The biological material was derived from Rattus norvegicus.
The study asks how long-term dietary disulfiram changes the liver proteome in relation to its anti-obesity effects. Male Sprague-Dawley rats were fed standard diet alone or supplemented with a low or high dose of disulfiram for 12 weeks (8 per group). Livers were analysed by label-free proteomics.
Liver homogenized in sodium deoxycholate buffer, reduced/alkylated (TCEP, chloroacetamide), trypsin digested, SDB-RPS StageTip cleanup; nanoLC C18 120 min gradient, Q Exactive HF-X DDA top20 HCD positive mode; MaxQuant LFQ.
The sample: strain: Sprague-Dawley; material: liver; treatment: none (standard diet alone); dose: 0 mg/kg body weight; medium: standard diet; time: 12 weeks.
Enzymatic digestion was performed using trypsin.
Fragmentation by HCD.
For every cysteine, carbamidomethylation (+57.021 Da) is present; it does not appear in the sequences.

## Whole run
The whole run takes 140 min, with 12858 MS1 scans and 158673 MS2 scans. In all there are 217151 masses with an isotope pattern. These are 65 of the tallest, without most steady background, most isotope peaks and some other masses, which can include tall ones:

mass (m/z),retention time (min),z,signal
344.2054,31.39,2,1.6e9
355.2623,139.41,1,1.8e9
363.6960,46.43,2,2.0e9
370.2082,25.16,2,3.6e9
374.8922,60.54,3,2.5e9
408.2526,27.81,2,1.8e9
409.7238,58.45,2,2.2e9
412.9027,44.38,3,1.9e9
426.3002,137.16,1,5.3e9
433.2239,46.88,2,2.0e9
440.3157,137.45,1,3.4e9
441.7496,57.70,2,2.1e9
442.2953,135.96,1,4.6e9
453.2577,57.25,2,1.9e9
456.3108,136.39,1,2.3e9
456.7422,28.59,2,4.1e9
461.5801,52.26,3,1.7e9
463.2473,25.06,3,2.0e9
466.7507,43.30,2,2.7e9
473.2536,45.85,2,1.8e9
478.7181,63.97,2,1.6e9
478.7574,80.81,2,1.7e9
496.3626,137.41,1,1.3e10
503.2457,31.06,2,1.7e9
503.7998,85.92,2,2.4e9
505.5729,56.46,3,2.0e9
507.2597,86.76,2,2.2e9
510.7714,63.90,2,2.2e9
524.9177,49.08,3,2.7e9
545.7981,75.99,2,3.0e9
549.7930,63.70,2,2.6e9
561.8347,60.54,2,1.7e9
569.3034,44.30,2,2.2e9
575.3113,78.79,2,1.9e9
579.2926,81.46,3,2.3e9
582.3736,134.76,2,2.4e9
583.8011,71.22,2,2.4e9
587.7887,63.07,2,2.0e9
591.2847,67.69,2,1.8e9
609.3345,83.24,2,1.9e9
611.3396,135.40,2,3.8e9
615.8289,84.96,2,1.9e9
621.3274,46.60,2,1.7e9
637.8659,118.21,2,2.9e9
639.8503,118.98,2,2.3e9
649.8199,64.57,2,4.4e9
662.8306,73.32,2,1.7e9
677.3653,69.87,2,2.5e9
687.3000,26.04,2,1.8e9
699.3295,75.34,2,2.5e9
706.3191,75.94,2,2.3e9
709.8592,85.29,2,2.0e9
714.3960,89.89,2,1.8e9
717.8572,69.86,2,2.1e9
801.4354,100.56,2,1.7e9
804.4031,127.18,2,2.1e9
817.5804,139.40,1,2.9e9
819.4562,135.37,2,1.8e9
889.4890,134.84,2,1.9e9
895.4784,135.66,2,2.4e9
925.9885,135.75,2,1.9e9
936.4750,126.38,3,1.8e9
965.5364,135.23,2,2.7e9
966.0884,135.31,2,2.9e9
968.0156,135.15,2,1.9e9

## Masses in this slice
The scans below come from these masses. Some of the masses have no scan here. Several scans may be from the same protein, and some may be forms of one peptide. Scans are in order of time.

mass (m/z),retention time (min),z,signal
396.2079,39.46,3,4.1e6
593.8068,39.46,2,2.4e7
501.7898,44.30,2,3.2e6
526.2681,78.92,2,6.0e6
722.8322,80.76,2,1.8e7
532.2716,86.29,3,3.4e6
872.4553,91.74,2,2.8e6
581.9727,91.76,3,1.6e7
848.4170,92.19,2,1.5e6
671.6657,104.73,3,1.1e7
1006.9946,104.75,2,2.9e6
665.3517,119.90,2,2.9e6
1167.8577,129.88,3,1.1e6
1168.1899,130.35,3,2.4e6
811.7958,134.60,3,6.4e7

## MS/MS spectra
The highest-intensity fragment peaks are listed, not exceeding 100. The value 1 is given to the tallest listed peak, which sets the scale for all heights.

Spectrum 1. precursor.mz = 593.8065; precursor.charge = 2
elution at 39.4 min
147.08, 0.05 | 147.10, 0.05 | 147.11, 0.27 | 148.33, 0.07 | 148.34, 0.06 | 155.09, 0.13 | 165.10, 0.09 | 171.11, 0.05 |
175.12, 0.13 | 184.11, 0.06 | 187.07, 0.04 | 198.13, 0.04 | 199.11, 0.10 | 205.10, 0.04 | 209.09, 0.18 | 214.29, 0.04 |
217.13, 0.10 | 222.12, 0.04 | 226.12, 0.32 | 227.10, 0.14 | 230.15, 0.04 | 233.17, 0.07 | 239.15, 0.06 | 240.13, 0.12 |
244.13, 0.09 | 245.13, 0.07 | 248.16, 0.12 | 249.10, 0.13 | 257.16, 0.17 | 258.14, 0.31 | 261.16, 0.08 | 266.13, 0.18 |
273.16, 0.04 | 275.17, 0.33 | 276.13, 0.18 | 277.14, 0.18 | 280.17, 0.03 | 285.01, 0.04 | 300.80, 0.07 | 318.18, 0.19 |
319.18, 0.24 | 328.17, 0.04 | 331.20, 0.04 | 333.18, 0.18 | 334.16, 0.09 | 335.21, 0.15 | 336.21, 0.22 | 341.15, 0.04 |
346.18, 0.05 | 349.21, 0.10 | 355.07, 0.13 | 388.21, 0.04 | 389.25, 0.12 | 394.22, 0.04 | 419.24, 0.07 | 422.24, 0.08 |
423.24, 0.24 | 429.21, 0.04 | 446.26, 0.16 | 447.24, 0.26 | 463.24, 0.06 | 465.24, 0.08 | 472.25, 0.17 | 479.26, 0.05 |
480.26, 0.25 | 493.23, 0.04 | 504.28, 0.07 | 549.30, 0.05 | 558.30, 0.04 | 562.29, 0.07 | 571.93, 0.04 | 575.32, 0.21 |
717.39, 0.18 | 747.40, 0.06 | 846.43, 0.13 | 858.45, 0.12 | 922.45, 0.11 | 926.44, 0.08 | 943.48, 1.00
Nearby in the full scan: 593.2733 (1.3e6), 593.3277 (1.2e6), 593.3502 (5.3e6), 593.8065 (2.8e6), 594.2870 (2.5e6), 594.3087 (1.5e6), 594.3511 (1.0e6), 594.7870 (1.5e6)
Rank 1: DKPENVDITR
Estimated confidence: 0.99
Other candidates: none
Peak identities: y1+ at 175.12 | b2-H2O+ at 226.12 | b2-NH3+ at 227.10 | b2+ at 244.13 | internal PEN at 341.15 | y3+ at 389.25 | y8-H2O++ at 463.24 | y8++ at 472.25 | y4+ at 504.28 | y6+ at 717.39 | y7+ at 846.43 | y8+ at 943.48

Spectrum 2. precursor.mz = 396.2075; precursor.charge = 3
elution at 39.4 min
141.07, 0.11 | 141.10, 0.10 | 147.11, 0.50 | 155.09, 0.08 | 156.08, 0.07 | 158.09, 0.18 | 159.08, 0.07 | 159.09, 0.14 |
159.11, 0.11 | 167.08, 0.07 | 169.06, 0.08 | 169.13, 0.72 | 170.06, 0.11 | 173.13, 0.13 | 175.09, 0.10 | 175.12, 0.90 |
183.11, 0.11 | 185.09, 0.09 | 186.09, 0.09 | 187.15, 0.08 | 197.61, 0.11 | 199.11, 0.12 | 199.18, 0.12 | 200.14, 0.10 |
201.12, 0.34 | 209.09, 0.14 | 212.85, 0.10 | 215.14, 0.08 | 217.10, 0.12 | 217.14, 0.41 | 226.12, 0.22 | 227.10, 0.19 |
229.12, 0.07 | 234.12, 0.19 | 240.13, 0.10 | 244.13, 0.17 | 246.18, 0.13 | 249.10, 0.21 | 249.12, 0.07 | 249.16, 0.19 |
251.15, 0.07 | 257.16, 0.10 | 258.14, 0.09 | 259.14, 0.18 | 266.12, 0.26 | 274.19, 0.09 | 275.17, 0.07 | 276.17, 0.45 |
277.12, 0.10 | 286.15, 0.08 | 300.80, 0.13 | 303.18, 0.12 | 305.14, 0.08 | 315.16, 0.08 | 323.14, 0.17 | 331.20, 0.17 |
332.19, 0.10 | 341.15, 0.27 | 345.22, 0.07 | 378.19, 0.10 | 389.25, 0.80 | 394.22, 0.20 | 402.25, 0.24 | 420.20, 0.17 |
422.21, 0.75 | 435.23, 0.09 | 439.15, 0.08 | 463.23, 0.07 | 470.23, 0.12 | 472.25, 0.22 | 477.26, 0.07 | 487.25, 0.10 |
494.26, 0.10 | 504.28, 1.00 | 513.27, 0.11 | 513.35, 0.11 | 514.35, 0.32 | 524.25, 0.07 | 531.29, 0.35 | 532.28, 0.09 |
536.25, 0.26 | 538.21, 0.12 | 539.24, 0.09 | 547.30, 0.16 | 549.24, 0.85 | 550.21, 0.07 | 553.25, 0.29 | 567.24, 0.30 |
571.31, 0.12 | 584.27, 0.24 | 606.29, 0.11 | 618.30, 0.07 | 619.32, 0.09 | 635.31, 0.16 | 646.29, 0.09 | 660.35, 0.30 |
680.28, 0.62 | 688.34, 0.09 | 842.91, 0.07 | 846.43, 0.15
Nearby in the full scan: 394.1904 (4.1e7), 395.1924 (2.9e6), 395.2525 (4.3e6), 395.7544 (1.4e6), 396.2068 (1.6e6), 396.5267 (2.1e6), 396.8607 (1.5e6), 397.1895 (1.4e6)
The same neutral mass as scan 1, in a different charge state and at about the same time. The peaks in common include scan 1's b2+, y1+, y3+, y4+, y7+ and y8++.
Rank 1: DKPENVDITR
Estimated confidence: 0.99
Other candidates: none
Peak identities: y1-NH3+ at 158.09 | y1+ at 175.12 | b2-H2O+ at 226.12 | b2-NH3+ at 227.10 | b2+ at 244.13 | y2-NH3+ at 259.14 | y2+ at 276.17 | internal PEN at 341.15 | y3+ at 389.25 | b4+ at 470.23 | y8++ at 472.25 | y4-NH3+ at 487.25 | y4+ at 504.28 | b5-NH3+ at 567.24 | b5+ at 584.27 | y7+ at 846.43

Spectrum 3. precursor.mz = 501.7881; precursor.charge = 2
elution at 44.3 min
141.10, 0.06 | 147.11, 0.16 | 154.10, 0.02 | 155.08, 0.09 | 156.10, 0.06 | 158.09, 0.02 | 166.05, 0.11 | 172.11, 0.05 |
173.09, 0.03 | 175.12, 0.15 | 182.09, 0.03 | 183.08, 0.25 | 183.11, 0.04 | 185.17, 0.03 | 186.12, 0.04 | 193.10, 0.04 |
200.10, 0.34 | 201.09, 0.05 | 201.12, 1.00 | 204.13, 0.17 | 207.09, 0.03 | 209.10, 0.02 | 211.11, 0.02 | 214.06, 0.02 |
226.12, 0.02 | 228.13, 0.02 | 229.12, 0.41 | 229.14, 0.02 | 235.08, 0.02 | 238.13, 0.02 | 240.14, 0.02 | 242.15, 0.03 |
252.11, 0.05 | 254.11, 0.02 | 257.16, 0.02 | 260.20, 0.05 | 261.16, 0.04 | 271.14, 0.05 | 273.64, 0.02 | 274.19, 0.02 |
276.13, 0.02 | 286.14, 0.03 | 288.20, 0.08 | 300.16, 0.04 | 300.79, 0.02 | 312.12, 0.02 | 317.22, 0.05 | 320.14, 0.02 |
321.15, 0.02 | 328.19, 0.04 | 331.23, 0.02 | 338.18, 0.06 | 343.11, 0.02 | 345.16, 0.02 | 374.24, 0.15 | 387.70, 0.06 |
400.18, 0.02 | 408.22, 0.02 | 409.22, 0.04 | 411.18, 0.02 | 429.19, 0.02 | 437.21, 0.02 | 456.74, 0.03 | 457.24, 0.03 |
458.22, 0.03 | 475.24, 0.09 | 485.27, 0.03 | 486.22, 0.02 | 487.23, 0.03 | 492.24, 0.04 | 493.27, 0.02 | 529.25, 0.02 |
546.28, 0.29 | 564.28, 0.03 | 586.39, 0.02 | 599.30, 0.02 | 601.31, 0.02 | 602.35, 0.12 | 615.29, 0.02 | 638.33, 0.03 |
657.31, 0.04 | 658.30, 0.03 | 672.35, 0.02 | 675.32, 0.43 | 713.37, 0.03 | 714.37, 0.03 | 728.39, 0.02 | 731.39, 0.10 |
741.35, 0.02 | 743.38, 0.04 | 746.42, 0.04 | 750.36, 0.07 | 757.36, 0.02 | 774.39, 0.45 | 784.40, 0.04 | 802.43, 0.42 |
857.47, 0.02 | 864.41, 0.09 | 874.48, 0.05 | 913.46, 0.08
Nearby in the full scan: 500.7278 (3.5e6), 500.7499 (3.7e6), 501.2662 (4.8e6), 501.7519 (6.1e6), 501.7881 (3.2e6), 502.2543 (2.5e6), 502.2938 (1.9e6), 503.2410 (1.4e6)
Rank 1: KQCALAALK
Estimated confidence: 0.90
Other candidates: none
Peak identities: y1+ at 147.11 | b2-NH3+ at 240.14 | b2+ at 257.16 | y2+ at 260.20 | y3+ at 331.23 | precursor-NH3++ at 493.27 | y6+ at 586.39 | b5+ at 601.31 | b6+ at 672.35 | b7+ at 743.38 | y7+ at 746.42 | y8-NH3+ at 857.47 | y8+ at 874.48
Another precursor seems to contribute: DIVEAHYR, 2+, precursor 501.75. Ions: y1+ at 175.12 | b2+ at 229.12 | b3+ at 328.19 | y3+ at 475.24 | y4+ at 546.28 | y5+ at 675.32 | y6+ at 774.39

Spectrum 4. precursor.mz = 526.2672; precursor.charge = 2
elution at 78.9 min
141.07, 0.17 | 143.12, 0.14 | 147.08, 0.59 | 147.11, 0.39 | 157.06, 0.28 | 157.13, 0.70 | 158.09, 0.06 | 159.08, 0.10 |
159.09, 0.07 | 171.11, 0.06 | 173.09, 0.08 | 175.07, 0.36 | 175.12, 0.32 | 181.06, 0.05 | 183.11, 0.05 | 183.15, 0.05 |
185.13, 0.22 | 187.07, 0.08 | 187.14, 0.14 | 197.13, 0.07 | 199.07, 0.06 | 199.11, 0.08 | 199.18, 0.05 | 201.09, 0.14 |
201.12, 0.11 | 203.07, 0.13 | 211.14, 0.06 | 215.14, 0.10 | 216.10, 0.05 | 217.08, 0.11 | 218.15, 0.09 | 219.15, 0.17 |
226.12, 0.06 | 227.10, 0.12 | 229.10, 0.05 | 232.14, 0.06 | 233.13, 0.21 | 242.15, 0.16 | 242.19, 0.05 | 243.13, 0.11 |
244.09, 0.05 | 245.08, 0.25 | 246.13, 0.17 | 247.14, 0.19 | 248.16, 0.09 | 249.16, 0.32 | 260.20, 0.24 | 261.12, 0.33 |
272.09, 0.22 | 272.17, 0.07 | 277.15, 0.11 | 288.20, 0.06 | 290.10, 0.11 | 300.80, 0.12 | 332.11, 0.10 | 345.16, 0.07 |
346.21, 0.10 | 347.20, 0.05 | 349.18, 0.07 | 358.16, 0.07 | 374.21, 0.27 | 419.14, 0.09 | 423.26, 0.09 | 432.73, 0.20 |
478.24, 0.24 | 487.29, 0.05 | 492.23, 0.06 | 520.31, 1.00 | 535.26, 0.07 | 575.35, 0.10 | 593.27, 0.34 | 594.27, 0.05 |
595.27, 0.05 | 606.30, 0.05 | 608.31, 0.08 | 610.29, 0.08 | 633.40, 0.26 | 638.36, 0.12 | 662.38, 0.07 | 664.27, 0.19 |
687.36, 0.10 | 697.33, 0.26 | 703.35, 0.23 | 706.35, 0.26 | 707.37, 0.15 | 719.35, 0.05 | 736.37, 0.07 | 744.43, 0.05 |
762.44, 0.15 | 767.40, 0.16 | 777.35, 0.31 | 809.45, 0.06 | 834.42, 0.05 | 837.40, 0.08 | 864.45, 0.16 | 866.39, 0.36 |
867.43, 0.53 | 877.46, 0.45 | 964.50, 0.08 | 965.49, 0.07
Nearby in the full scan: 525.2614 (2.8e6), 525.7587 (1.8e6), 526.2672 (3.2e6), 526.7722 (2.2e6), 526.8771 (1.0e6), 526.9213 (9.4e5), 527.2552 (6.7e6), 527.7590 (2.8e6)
Rank 1: SSDELPYLK
Estimated confidence: 0.99
Other candidates: none
Peak identities: a2+ at 147.08 | y1+ at 147.11 | b2-H2O+ at 157.06 | b2+ at 175.07 | y2-H2O+ at 242.19 | y2+ at 260.20 | b3-H2O+ at 272.09 | b3+ at 290.10 | internal SDE at 332.11 | internal DEL at 358.16 | internal LPY at 374.21 | b4+ at 419.14 | y3+ at 423.26 | internal LPYL at 487.29 | y4+ at 520.31 | y5+ at 633.40 | y6-H2O+ at 744.43 | y6+ at 762.44 | y7+ at 877.46 | y8+ at 964.50
Another precursor seems to contribute: ALGLSNFSSR, 2+, precursor 526.28. Ions: y1+ at 175.12 | b2+ at 185.13 | b3+ at 242.15 | y5+ at 610.29 | y6+ at 697.33 | y8+ at 867.43

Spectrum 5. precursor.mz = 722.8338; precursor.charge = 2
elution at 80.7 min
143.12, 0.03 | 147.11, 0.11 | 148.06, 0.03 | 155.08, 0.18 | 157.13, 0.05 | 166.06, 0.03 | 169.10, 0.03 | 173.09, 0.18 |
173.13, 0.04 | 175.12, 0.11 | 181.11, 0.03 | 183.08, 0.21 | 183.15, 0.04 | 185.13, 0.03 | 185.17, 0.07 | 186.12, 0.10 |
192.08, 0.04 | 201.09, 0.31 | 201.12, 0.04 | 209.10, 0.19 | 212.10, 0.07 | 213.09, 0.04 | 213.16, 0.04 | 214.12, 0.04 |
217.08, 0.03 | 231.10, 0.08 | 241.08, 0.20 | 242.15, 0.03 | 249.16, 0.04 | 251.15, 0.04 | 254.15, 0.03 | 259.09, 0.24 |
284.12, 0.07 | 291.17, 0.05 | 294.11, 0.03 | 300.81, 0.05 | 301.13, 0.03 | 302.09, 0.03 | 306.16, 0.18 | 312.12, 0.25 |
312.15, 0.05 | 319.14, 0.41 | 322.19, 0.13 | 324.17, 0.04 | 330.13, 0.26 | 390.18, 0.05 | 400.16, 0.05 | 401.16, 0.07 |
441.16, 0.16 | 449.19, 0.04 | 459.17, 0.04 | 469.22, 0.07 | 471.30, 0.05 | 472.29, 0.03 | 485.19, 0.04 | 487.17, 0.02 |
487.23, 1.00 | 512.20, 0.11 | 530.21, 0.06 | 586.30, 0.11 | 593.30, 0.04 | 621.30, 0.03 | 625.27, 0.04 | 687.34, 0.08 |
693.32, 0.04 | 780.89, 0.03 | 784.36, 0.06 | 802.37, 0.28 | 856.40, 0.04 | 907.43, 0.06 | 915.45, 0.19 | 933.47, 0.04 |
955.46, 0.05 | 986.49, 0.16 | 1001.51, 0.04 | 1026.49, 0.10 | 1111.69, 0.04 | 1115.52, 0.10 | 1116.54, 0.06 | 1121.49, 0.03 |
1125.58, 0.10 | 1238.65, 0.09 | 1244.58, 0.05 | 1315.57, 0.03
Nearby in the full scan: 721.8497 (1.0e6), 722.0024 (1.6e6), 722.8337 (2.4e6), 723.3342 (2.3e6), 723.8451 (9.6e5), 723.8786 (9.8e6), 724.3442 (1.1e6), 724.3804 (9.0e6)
Rank 1: EAEEALDTVPAHY
Estimated confidence: 0.99
Other candidates: none
Peak identities: internal AL-CO at 157.13 | internal PA at 169.10 | a2+ at 173.09 | internal TV-CO at 173.13 | internal AH-CO at 181.11 | b2-H2O+ at 183.08 | internal AL at 185.13 | b2+ at 201.09 | internal TV at 201.12 | internal AH at 209.10 | internal DT at 217.08 | internal EE-CO at 231.10 | internal EE-H2O at 241.08 | internal EE at 259.09 | y2-H2O+ at 301.13 | internal PAH at 306.16 | b3-H2O+ at 312.12 | y2+ at 319.14 | b3+ at 330.13 | y3+ at 390.18 | internal AEEA at 401.16 | b4-H2O+ at 441.16 | b4+ at 459.17 | y4-H2O+ at 469.22 | y4+ at 487.23 | b5-H2O+ at 512.20 | b5+ at 530.21 | y5+ at 586.30 | y6+ at 687.34 | y7-H2O+ at 784.36 | y7+ at 802.37 | y8+ at 915.45 | y9+ at 986.49 | y10+ at 1115.52 | y11+ at 1244.58

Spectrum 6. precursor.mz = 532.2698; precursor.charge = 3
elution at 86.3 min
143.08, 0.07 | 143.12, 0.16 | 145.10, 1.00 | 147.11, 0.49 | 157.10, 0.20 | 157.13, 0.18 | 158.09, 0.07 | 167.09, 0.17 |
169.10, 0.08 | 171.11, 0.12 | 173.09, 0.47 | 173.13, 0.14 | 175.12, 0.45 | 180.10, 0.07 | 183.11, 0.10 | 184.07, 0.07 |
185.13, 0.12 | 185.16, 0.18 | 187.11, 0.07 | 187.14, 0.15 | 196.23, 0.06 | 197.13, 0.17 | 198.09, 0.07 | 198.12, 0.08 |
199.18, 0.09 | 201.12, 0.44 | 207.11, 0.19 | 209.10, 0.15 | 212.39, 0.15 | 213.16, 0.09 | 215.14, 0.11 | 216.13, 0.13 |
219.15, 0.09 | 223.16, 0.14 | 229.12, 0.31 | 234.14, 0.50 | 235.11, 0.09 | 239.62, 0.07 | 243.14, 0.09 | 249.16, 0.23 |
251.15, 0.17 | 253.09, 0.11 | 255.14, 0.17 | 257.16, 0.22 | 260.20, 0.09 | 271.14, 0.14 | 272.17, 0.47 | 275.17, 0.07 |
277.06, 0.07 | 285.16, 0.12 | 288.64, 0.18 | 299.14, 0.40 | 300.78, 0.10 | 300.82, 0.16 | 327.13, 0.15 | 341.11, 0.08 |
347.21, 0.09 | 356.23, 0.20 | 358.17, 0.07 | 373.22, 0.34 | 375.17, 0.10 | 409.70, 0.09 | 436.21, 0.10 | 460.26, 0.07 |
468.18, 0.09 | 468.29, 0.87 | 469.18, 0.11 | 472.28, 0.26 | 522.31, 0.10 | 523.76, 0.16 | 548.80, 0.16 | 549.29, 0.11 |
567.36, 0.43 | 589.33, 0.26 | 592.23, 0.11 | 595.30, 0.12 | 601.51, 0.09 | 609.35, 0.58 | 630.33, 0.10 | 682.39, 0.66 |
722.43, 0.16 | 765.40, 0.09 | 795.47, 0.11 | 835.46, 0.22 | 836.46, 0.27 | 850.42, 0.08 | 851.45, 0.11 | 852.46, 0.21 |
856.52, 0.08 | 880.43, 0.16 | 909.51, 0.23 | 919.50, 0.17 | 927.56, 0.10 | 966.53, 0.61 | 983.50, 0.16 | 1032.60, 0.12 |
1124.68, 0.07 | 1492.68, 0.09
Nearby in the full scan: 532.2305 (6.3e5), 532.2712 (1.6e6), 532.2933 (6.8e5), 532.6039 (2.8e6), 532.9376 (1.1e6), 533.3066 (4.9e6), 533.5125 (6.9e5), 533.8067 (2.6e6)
Rank 1: TAYYLM(ox)NIHVTPR
Estimated confidence: 0.90
Other candidates: none
Peak identities: a2+ at 145.10 | y1-NH3+ at 158.09 | b2+ at 173.09 | y1+ at 175.12 | y2-NH3+ at 255.14 | y2+ at 272.17 | y3+ at 373.22 | internal LM(ox)N at 375.17 | y4+ at 472.28 | y9++ at 548.80 | y5+ at 609.35 | y10++ at 630.33 | y6+ at 722.43 | y7+ at 836.46 | y8-CH4SO+ at 919.50 | y8+ at 983.50 | y9-CH4SO+ at 1032.60

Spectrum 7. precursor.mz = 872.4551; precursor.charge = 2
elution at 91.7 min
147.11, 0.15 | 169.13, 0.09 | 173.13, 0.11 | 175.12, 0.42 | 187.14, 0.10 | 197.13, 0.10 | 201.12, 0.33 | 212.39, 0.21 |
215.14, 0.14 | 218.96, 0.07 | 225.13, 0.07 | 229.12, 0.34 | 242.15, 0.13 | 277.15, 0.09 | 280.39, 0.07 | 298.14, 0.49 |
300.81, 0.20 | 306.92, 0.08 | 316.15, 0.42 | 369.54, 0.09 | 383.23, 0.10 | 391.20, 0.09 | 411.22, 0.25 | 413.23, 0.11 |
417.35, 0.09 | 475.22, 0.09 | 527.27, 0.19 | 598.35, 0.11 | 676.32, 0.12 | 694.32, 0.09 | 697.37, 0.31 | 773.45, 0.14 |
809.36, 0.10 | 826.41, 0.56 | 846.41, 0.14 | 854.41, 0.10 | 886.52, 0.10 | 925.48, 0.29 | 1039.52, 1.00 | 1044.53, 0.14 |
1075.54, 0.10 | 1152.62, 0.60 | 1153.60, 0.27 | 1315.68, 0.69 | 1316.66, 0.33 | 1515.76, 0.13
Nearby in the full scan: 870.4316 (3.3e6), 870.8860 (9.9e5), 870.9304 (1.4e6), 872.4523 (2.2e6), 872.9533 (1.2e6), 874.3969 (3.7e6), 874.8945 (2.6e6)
Rank 1: VESIYLNVEAVNTHR
Estimated confidence: 0.99
Other candidates: none
Peak identities: y1+ at 175.12 | a2+ at 201.12 | b2+ at 229.12 | internal IY at 277.15 | b3-H2O+ at 298.14 | b3+ at 316.15 | b4-H2O+ at 411.22 | y3+ at 413.23 | y4+ at 527.27 | y6+ at 697.37 | y7+ at 826.41 | y8+ at 925.48 | y9+ at 1039.52 | y10+ at 1152.62 | y11+ at 1315.68

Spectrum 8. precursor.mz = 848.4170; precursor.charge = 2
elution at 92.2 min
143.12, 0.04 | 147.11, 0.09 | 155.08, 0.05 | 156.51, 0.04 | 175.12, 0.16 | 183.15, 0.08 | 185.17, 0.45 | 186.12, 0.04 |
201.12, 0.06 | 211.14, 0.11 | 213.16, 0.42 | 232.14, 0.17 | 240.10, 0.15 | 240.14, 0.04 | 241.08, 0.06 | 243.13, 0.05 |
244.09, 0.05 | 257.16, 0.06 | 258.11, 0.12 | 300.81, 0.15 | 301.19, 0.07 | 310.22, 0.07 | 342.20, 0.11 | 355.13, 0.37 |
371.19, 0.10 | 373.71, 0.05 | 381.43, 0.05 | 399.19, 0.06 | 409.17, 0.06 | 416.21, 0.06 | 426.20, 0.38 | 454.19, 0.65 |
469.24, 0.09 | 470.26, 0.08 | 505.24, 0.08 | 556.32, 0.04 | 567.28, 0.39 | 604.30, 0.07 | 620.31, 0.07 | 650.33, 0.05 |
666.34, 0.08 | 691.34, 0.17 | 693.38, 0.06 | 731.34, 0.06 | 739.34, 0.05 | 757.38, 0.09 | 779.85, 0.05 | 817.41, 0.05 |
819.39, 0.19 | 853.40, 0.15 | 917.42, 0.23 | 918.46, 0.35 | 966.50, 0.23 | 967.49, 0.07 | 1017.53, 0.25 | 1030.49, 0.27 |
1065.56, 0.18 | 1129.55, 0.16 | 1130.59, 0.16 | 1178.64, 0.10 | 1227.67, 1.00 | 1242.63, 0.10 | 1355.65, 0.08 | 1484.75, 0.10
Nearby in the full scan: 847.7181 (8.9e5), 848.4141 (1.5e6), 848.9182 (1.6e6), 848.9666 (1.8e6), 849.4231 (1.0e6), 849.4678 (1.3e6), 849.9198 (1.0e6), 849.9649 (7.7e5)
Rank 1: (pyro)-QENVLVICHQAVM(ox)R
Estimated confidence: 0.99
Other candidates: none
Peak identities: y1+ at 175.12 | b2+ at 241.08 | b3+ at 355.13 | a4+ at 426.20 | b4+ at 454.19 | y5-CH4SO+ at 556.32 | b5+ at 567.28 | y5+ at 620.31 | b6+ at 666.34 | y6-CH4SO+ at 693.38 | y6+ at 757.38 | y7-CH4SO+ at 853.40 | y8+ at 1030.49 | y9-CH4SO+ at 1065.56 | y9+ at 1129.55 | y10-CH4SO+ at 1178.64 | y10+ at 1242.63
Another precursor seems to contribute: VLEQPIVVQSVGTDGR, 2+, precursor 848.96. Ions: b2+ at 213.16 | y2+ at 232.14 | b3+ at 342.20 | b4+ at 470.26 | y5+ at 505.24 | y6+ at 604.30 | y7+ at 691.34 | y8+ at 819.39 | y9+ at 918.46 | y10+ at 1017.53 | y12+ at 1227.67

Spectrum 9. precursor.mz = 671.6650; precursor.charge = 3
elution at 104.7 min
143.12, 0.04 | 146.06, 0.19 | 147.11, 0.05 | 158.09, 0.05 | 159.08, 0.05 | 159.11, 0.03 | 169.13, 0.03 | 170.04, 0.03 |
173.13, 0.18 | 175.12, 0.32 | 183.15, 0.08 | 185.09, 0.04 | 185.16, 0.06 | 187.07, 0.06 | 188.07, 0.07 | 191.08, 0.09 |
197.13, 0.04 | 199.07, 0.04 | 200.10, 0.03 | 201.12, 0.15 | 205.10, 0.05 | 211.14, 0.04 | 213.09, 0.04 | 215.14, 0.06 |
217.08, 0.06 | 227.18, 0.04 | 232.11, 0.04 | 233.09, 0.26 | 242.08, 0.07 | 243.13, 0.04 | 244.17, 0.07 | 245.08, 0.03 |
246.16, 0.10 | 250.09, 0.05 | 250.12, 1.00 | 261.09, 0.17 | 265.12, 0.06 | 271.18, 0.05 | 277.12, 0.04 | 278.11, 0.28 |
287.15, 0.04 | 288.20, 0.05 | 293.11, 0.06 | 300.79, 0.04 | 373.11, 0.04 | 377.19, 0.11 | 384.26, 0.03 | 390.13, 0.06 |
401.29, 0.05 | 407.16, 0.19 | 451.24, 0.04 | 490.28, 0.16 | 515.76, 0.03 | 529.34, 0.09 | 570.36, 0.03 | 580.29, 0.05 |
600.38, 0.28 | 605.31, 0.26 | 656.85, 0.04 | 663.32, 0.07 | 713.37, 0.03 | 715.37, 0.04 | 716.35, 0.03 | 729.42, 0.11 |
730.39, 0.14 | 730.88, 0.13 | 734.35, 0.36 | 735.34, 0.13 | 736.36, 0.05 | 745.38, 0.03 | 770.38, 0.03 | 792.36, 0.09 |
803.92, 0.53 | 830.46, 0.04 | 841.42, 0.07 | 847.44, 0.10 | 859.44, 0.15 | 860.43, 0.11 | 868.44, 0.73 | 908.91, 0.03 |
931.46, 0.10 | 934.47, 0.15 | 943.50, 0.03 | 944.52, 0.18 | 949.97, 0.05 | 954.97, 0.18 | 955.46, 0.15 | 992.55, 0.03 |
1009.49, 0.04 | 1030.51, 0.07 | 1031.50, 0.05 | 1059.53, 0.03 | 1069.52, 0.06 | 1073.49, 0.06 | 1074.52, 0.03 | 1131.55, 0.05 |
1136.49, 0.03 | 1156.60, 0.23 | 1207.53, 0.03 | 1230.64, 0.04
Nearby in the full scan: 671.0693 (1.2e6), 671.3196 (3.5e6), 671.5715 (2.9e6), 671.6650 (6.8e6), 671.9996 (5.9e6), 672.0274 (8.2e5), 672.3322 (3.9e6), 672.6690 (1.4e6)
Rank 1: NYEFFRPDNTEAQLIR
Estimated confidence: 0.99
Other candidates: none
Peak identities: y1-NH3+ at 158.09 | y1+ at 175.12 | internal PD-CO at 185.09 | internal AQ at 200.10 | internal PD at 213.09 | internal LI at 227.18 | a2+ at 250.12 | b2-NH3+ at 261.09 | internal YE-CO at 265.12 | y2-NH3+ at 271.18 | internal EF at 277.12 | b2+ at 278.11 | y2+ at 288.20 | internal YE at 293.11 | y3-NH3+ at 384.26 | b3-NH3+ at 390.13 | y3+ at 401.29 | b3+ at 407.16 | internal FFR at 451.24 | y4+ at 529.34 | internal EFFR at 580.29 | y5+ at 600.38 | y11++ at 656.85 | y6+ at 729.42 | y12++ at 730.39 | y13++ at 803.92 | y7+ at 830.46 | y14-H2O++ at 859.44 | y14++ at 868.44 | y8+ at 944.52 | y15++ at 949.97 | y10+ at 1156.60

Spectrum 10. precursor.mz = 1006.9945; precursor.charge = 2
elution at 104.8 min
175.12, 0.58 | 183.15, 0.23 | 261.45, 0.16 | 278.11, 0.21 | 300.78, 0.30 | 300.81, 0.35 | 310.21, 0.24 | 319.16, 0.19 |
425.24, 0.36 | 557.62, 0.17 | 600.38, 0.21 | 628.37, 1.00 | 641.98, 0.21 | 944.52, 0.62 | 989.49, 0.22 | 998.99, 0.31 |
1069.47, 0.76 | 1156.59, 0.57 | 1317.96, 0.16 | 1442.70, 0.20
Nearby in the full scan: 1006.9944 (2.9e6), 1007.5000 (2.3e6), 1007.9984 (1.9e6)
The same neutral mass as scan 9, at another charge and at about the same time. Shared peaks include scan 9's b2+, y1+, y5+, y8+ and y10+.
Rank 1: NYEFFRPDNTEAQLIR
Estimated confidence: 0.90
Other candidates: none
Peak identities: y1+ at 175.12 | b2+ at 278.11 | y5+ at 600.38 | y8+ at 944.52 | b8+ at 1069.47 | y10+ at 1156.59

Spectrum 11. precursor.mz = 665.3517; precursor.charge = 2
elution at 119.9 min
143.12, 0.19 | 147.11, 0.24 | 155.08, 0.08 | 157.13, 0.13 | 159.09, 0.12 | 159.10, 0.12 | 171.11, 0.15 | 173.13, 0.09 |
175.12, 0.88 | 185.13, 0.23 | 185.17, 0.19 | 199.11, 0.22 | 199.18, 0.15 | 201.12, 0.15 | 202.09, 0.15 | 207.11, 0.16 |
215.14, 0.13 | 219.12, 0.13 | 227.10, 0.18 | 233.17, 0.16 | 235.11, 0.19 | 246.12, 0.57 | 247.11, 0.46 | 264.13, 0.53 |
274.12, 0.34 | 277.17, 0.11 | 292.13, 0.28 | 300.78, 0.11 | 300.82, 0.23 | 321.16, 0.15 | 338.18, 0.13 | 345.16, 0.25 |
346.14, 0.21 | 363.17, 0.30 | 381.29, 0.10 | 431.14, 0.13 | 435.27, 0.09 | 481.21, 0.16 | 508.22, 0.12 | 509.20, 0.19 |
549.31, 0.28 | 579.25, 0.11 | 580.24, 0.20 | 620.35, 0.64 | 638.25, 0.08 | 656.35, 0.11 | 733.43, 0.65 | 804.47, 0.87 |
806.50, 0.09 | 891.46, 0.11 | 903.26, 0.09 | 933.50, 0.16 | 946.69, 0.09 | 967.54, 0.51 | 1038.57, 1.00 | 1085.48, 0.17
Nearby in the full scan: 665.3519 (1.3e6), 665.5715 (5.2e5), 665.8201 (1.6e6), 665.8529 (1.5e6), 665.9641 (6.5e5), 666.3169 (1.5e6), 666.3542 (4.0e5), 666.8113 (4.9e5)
Rank 1: QYAYALANFIR
Estimated confidence: 0.99
Other candidates: none
Peak identities: internal AL-CO at 157.13 | y1+ at 175.12 | internal AL at 185.13 | internal YA-CO at 207.11 | internal YA at 235.11 | a2+ at 264.13 | b2-H2O+ at 274.12 | b2+ at 292.13 | b3-H2O+ at 345.16 | b3-NH3+ at 346.14 | b3+ at 363.17 | y3+ at 435.27 | b4-H2O+ at 508.22 | b4-NH3+ at 509.20 | y4+ at 549.31 | b5-H2O+ at 579.25 | b5-NH3+ at 580.24 | y5+ at 620.35 | precursor-H2O++ at 656.35 | y6+ at 733.43 | y7+ at 804.47 | y8+ at 967.54 | y9+ at 1038.57

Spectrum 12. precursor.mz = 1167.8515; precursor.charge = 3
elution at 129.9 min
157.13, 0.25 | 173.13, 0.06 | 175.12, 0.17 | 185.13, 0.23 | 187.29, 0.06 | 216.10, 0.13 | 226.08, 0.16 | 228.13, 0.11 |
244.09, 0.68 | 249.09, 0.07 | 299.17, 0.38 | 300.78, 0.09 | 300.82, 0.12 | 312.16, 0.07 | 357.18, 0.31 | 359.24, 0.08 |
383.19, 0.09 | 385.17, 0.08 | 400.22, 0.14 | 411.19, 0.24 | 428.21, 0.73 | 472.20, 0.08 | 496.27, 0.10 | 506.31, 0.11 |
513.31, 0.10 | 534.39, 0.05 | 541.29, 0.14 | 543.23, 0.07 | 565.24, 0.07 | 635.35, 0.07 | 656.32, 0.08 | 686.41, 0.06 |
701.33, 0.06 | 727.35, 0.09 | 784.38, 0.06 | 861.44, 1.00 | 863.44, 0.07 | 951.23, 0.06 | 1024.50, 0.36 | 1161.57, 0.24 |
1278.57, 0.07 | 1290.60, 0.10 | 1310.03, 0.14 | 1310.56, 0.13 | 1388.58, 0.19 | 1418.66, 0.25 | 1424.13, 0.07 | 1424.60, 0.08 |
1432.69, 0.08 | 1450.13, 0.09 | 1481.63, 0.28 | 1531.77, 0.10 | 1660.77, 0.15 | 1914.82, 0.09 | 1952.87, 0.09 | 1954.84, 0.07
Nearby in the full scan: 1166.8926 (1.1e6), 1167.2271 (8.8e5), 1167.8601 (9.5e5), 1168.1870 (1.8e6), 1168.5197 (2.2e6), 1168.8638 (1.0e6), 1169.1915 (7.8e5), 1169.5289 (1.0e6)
Rank 1: ALNEIDAGVCEEM(ox)TYEEIQEHYPEEFALR
Estimated confidence: 0.99
Other candidates: none
Peak identities: a2+ at 157.13 | y1+ at 175.12 | b2+ at 185.13 | internal NE-CO at 216.10 | internal NE-H2O at 226.08 | internal LN at 228.13 | internal NE at 244.09 | internal M(ox)T at 249.09 | b3+ at 299.17 | y3+ at 359.24 | a4+ at 400.22 | b4-NH3+ at 411.19 | b4+ at 428.21 | internal NEID at 472.20 | y4+ at 506.31 | b5+ at 541.29 | y5+ at 635.35 | b6+ at 656.32 | y11-NH3++ at 701.33 | b7+ at 727.35 | b8+ at 784.38 | y7+ at 861.44 | y8+ at 1024.50 | y9+ at 1161.57 | y10+ at 1290.60 | y20++ at 1310.03 | y11+ at 1418.66 | y12+ at 1531.77 | y13+ at 1660.77 | y15+ at 1952.87

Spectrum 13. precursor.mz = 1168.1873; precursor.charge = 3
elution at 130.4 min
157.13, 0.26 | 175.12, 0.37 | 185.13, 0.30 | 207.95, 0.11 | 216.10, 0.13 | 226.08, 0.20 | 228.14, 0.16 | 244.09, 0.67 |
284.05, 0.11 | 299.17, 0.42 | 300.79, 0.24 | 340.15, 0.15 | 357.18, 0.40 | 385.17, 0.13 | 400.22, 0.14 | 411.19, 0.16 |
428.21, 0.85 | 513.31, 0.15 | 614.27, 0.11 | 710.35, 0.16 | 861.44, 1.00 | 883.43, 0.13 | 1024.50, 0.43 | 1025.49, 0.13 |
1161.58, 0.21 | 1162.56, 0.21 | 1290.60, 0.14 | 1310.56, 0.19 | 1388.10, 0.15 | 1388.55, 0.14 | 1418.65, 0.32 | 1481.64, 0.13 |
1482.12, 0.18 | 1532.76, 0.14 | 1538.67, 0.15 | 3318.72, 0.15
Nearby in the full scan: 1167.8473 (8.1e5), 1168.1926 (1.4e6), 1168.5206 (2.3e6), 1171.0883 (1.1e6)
Rank 1: ALNEIDAGVCEEM(ox)TYEEIQEHYPEEFALR via the M+1 peak
Estimated confidence: 0.85
Other candidates: another sequence or form - 0.15
Peak identities: a2+ at 157.13 | y1+ at 175.12 | b2+ at 185.13 | internal NE-CO at 216.10 | internal NE-H2O at 226.08 | internal LN at 228.14 | internal NE at 244.09 | b3+ at 299.17 | internal LNE at 357.18 | a4+ at 400.22 | b4-NH3+ at 411.19 | b4+ at 428.21 | y7+ at 861.44 | b9+ at 883.43 | y8+ at 1024.50 | b10-H2O+ at 1025.49 | y9+ at 1161.58 | y10+ at 1290.60 | y22++ at 1388.10 | y11+ at 1418.65

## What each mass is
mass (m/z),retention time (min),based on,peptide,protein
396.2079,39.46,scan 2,DKPENVDITR,Pfkfb1
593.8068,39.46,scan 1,DKPENVDITR,Pfkfb1
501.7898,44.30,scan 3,KQCALAALK,Pfkfb1
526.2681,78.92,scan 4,SSDELPYLK,Pfkfb1
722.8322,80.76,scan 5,EAEEALDTVPAHY,Pfkfb1
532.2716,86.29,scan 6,TAYYLM(ox)NIHVTPR,Pfkfb1
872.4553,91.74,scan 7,VESIYLNVEAVNTHR,Pfkfb1
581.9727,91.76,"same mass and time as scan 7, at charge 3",VESIYLNVEAVNTHR,Pfkfb1
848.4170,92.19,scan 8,(pyro)-QENVLVICHQAVM(ox)R,Pfkfb1 (or a close relative)
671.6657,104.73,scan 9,NYEFFRPDNTEAQLIR,Pfkfb1
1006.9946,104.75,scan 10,NYEFFRPDNTEAQLIR,Pfkfb1
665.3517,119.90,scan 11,QYAYALANFIR,Pfkfb1
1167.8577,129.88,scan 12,ALNEIDAGVCEEM(ox)TYEEIQEHYPEEFALR,Pfkfb1
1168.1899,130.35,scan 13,ALNEIDAGVCEEM(ox)TYEEIQEHYPEEFALR via the M+1 peak,Pfkfb1
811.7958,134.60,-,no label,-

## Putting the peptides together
- Scans 1, 2, 3, 4, 5, 6, 7, 8, 9, 10, 11, 12 and 13: 10 peptides of 6-phosphofructo-2-kinase/fructose-2,6-bisphosphatase 1 (Pfkfb1, P07953). These scans cover residues 90-114, 240-252, 282-292, 325-353, 385-398, 408-416 and 434-471 of its 471 residues. 1 of the peptides could also come from a close relative.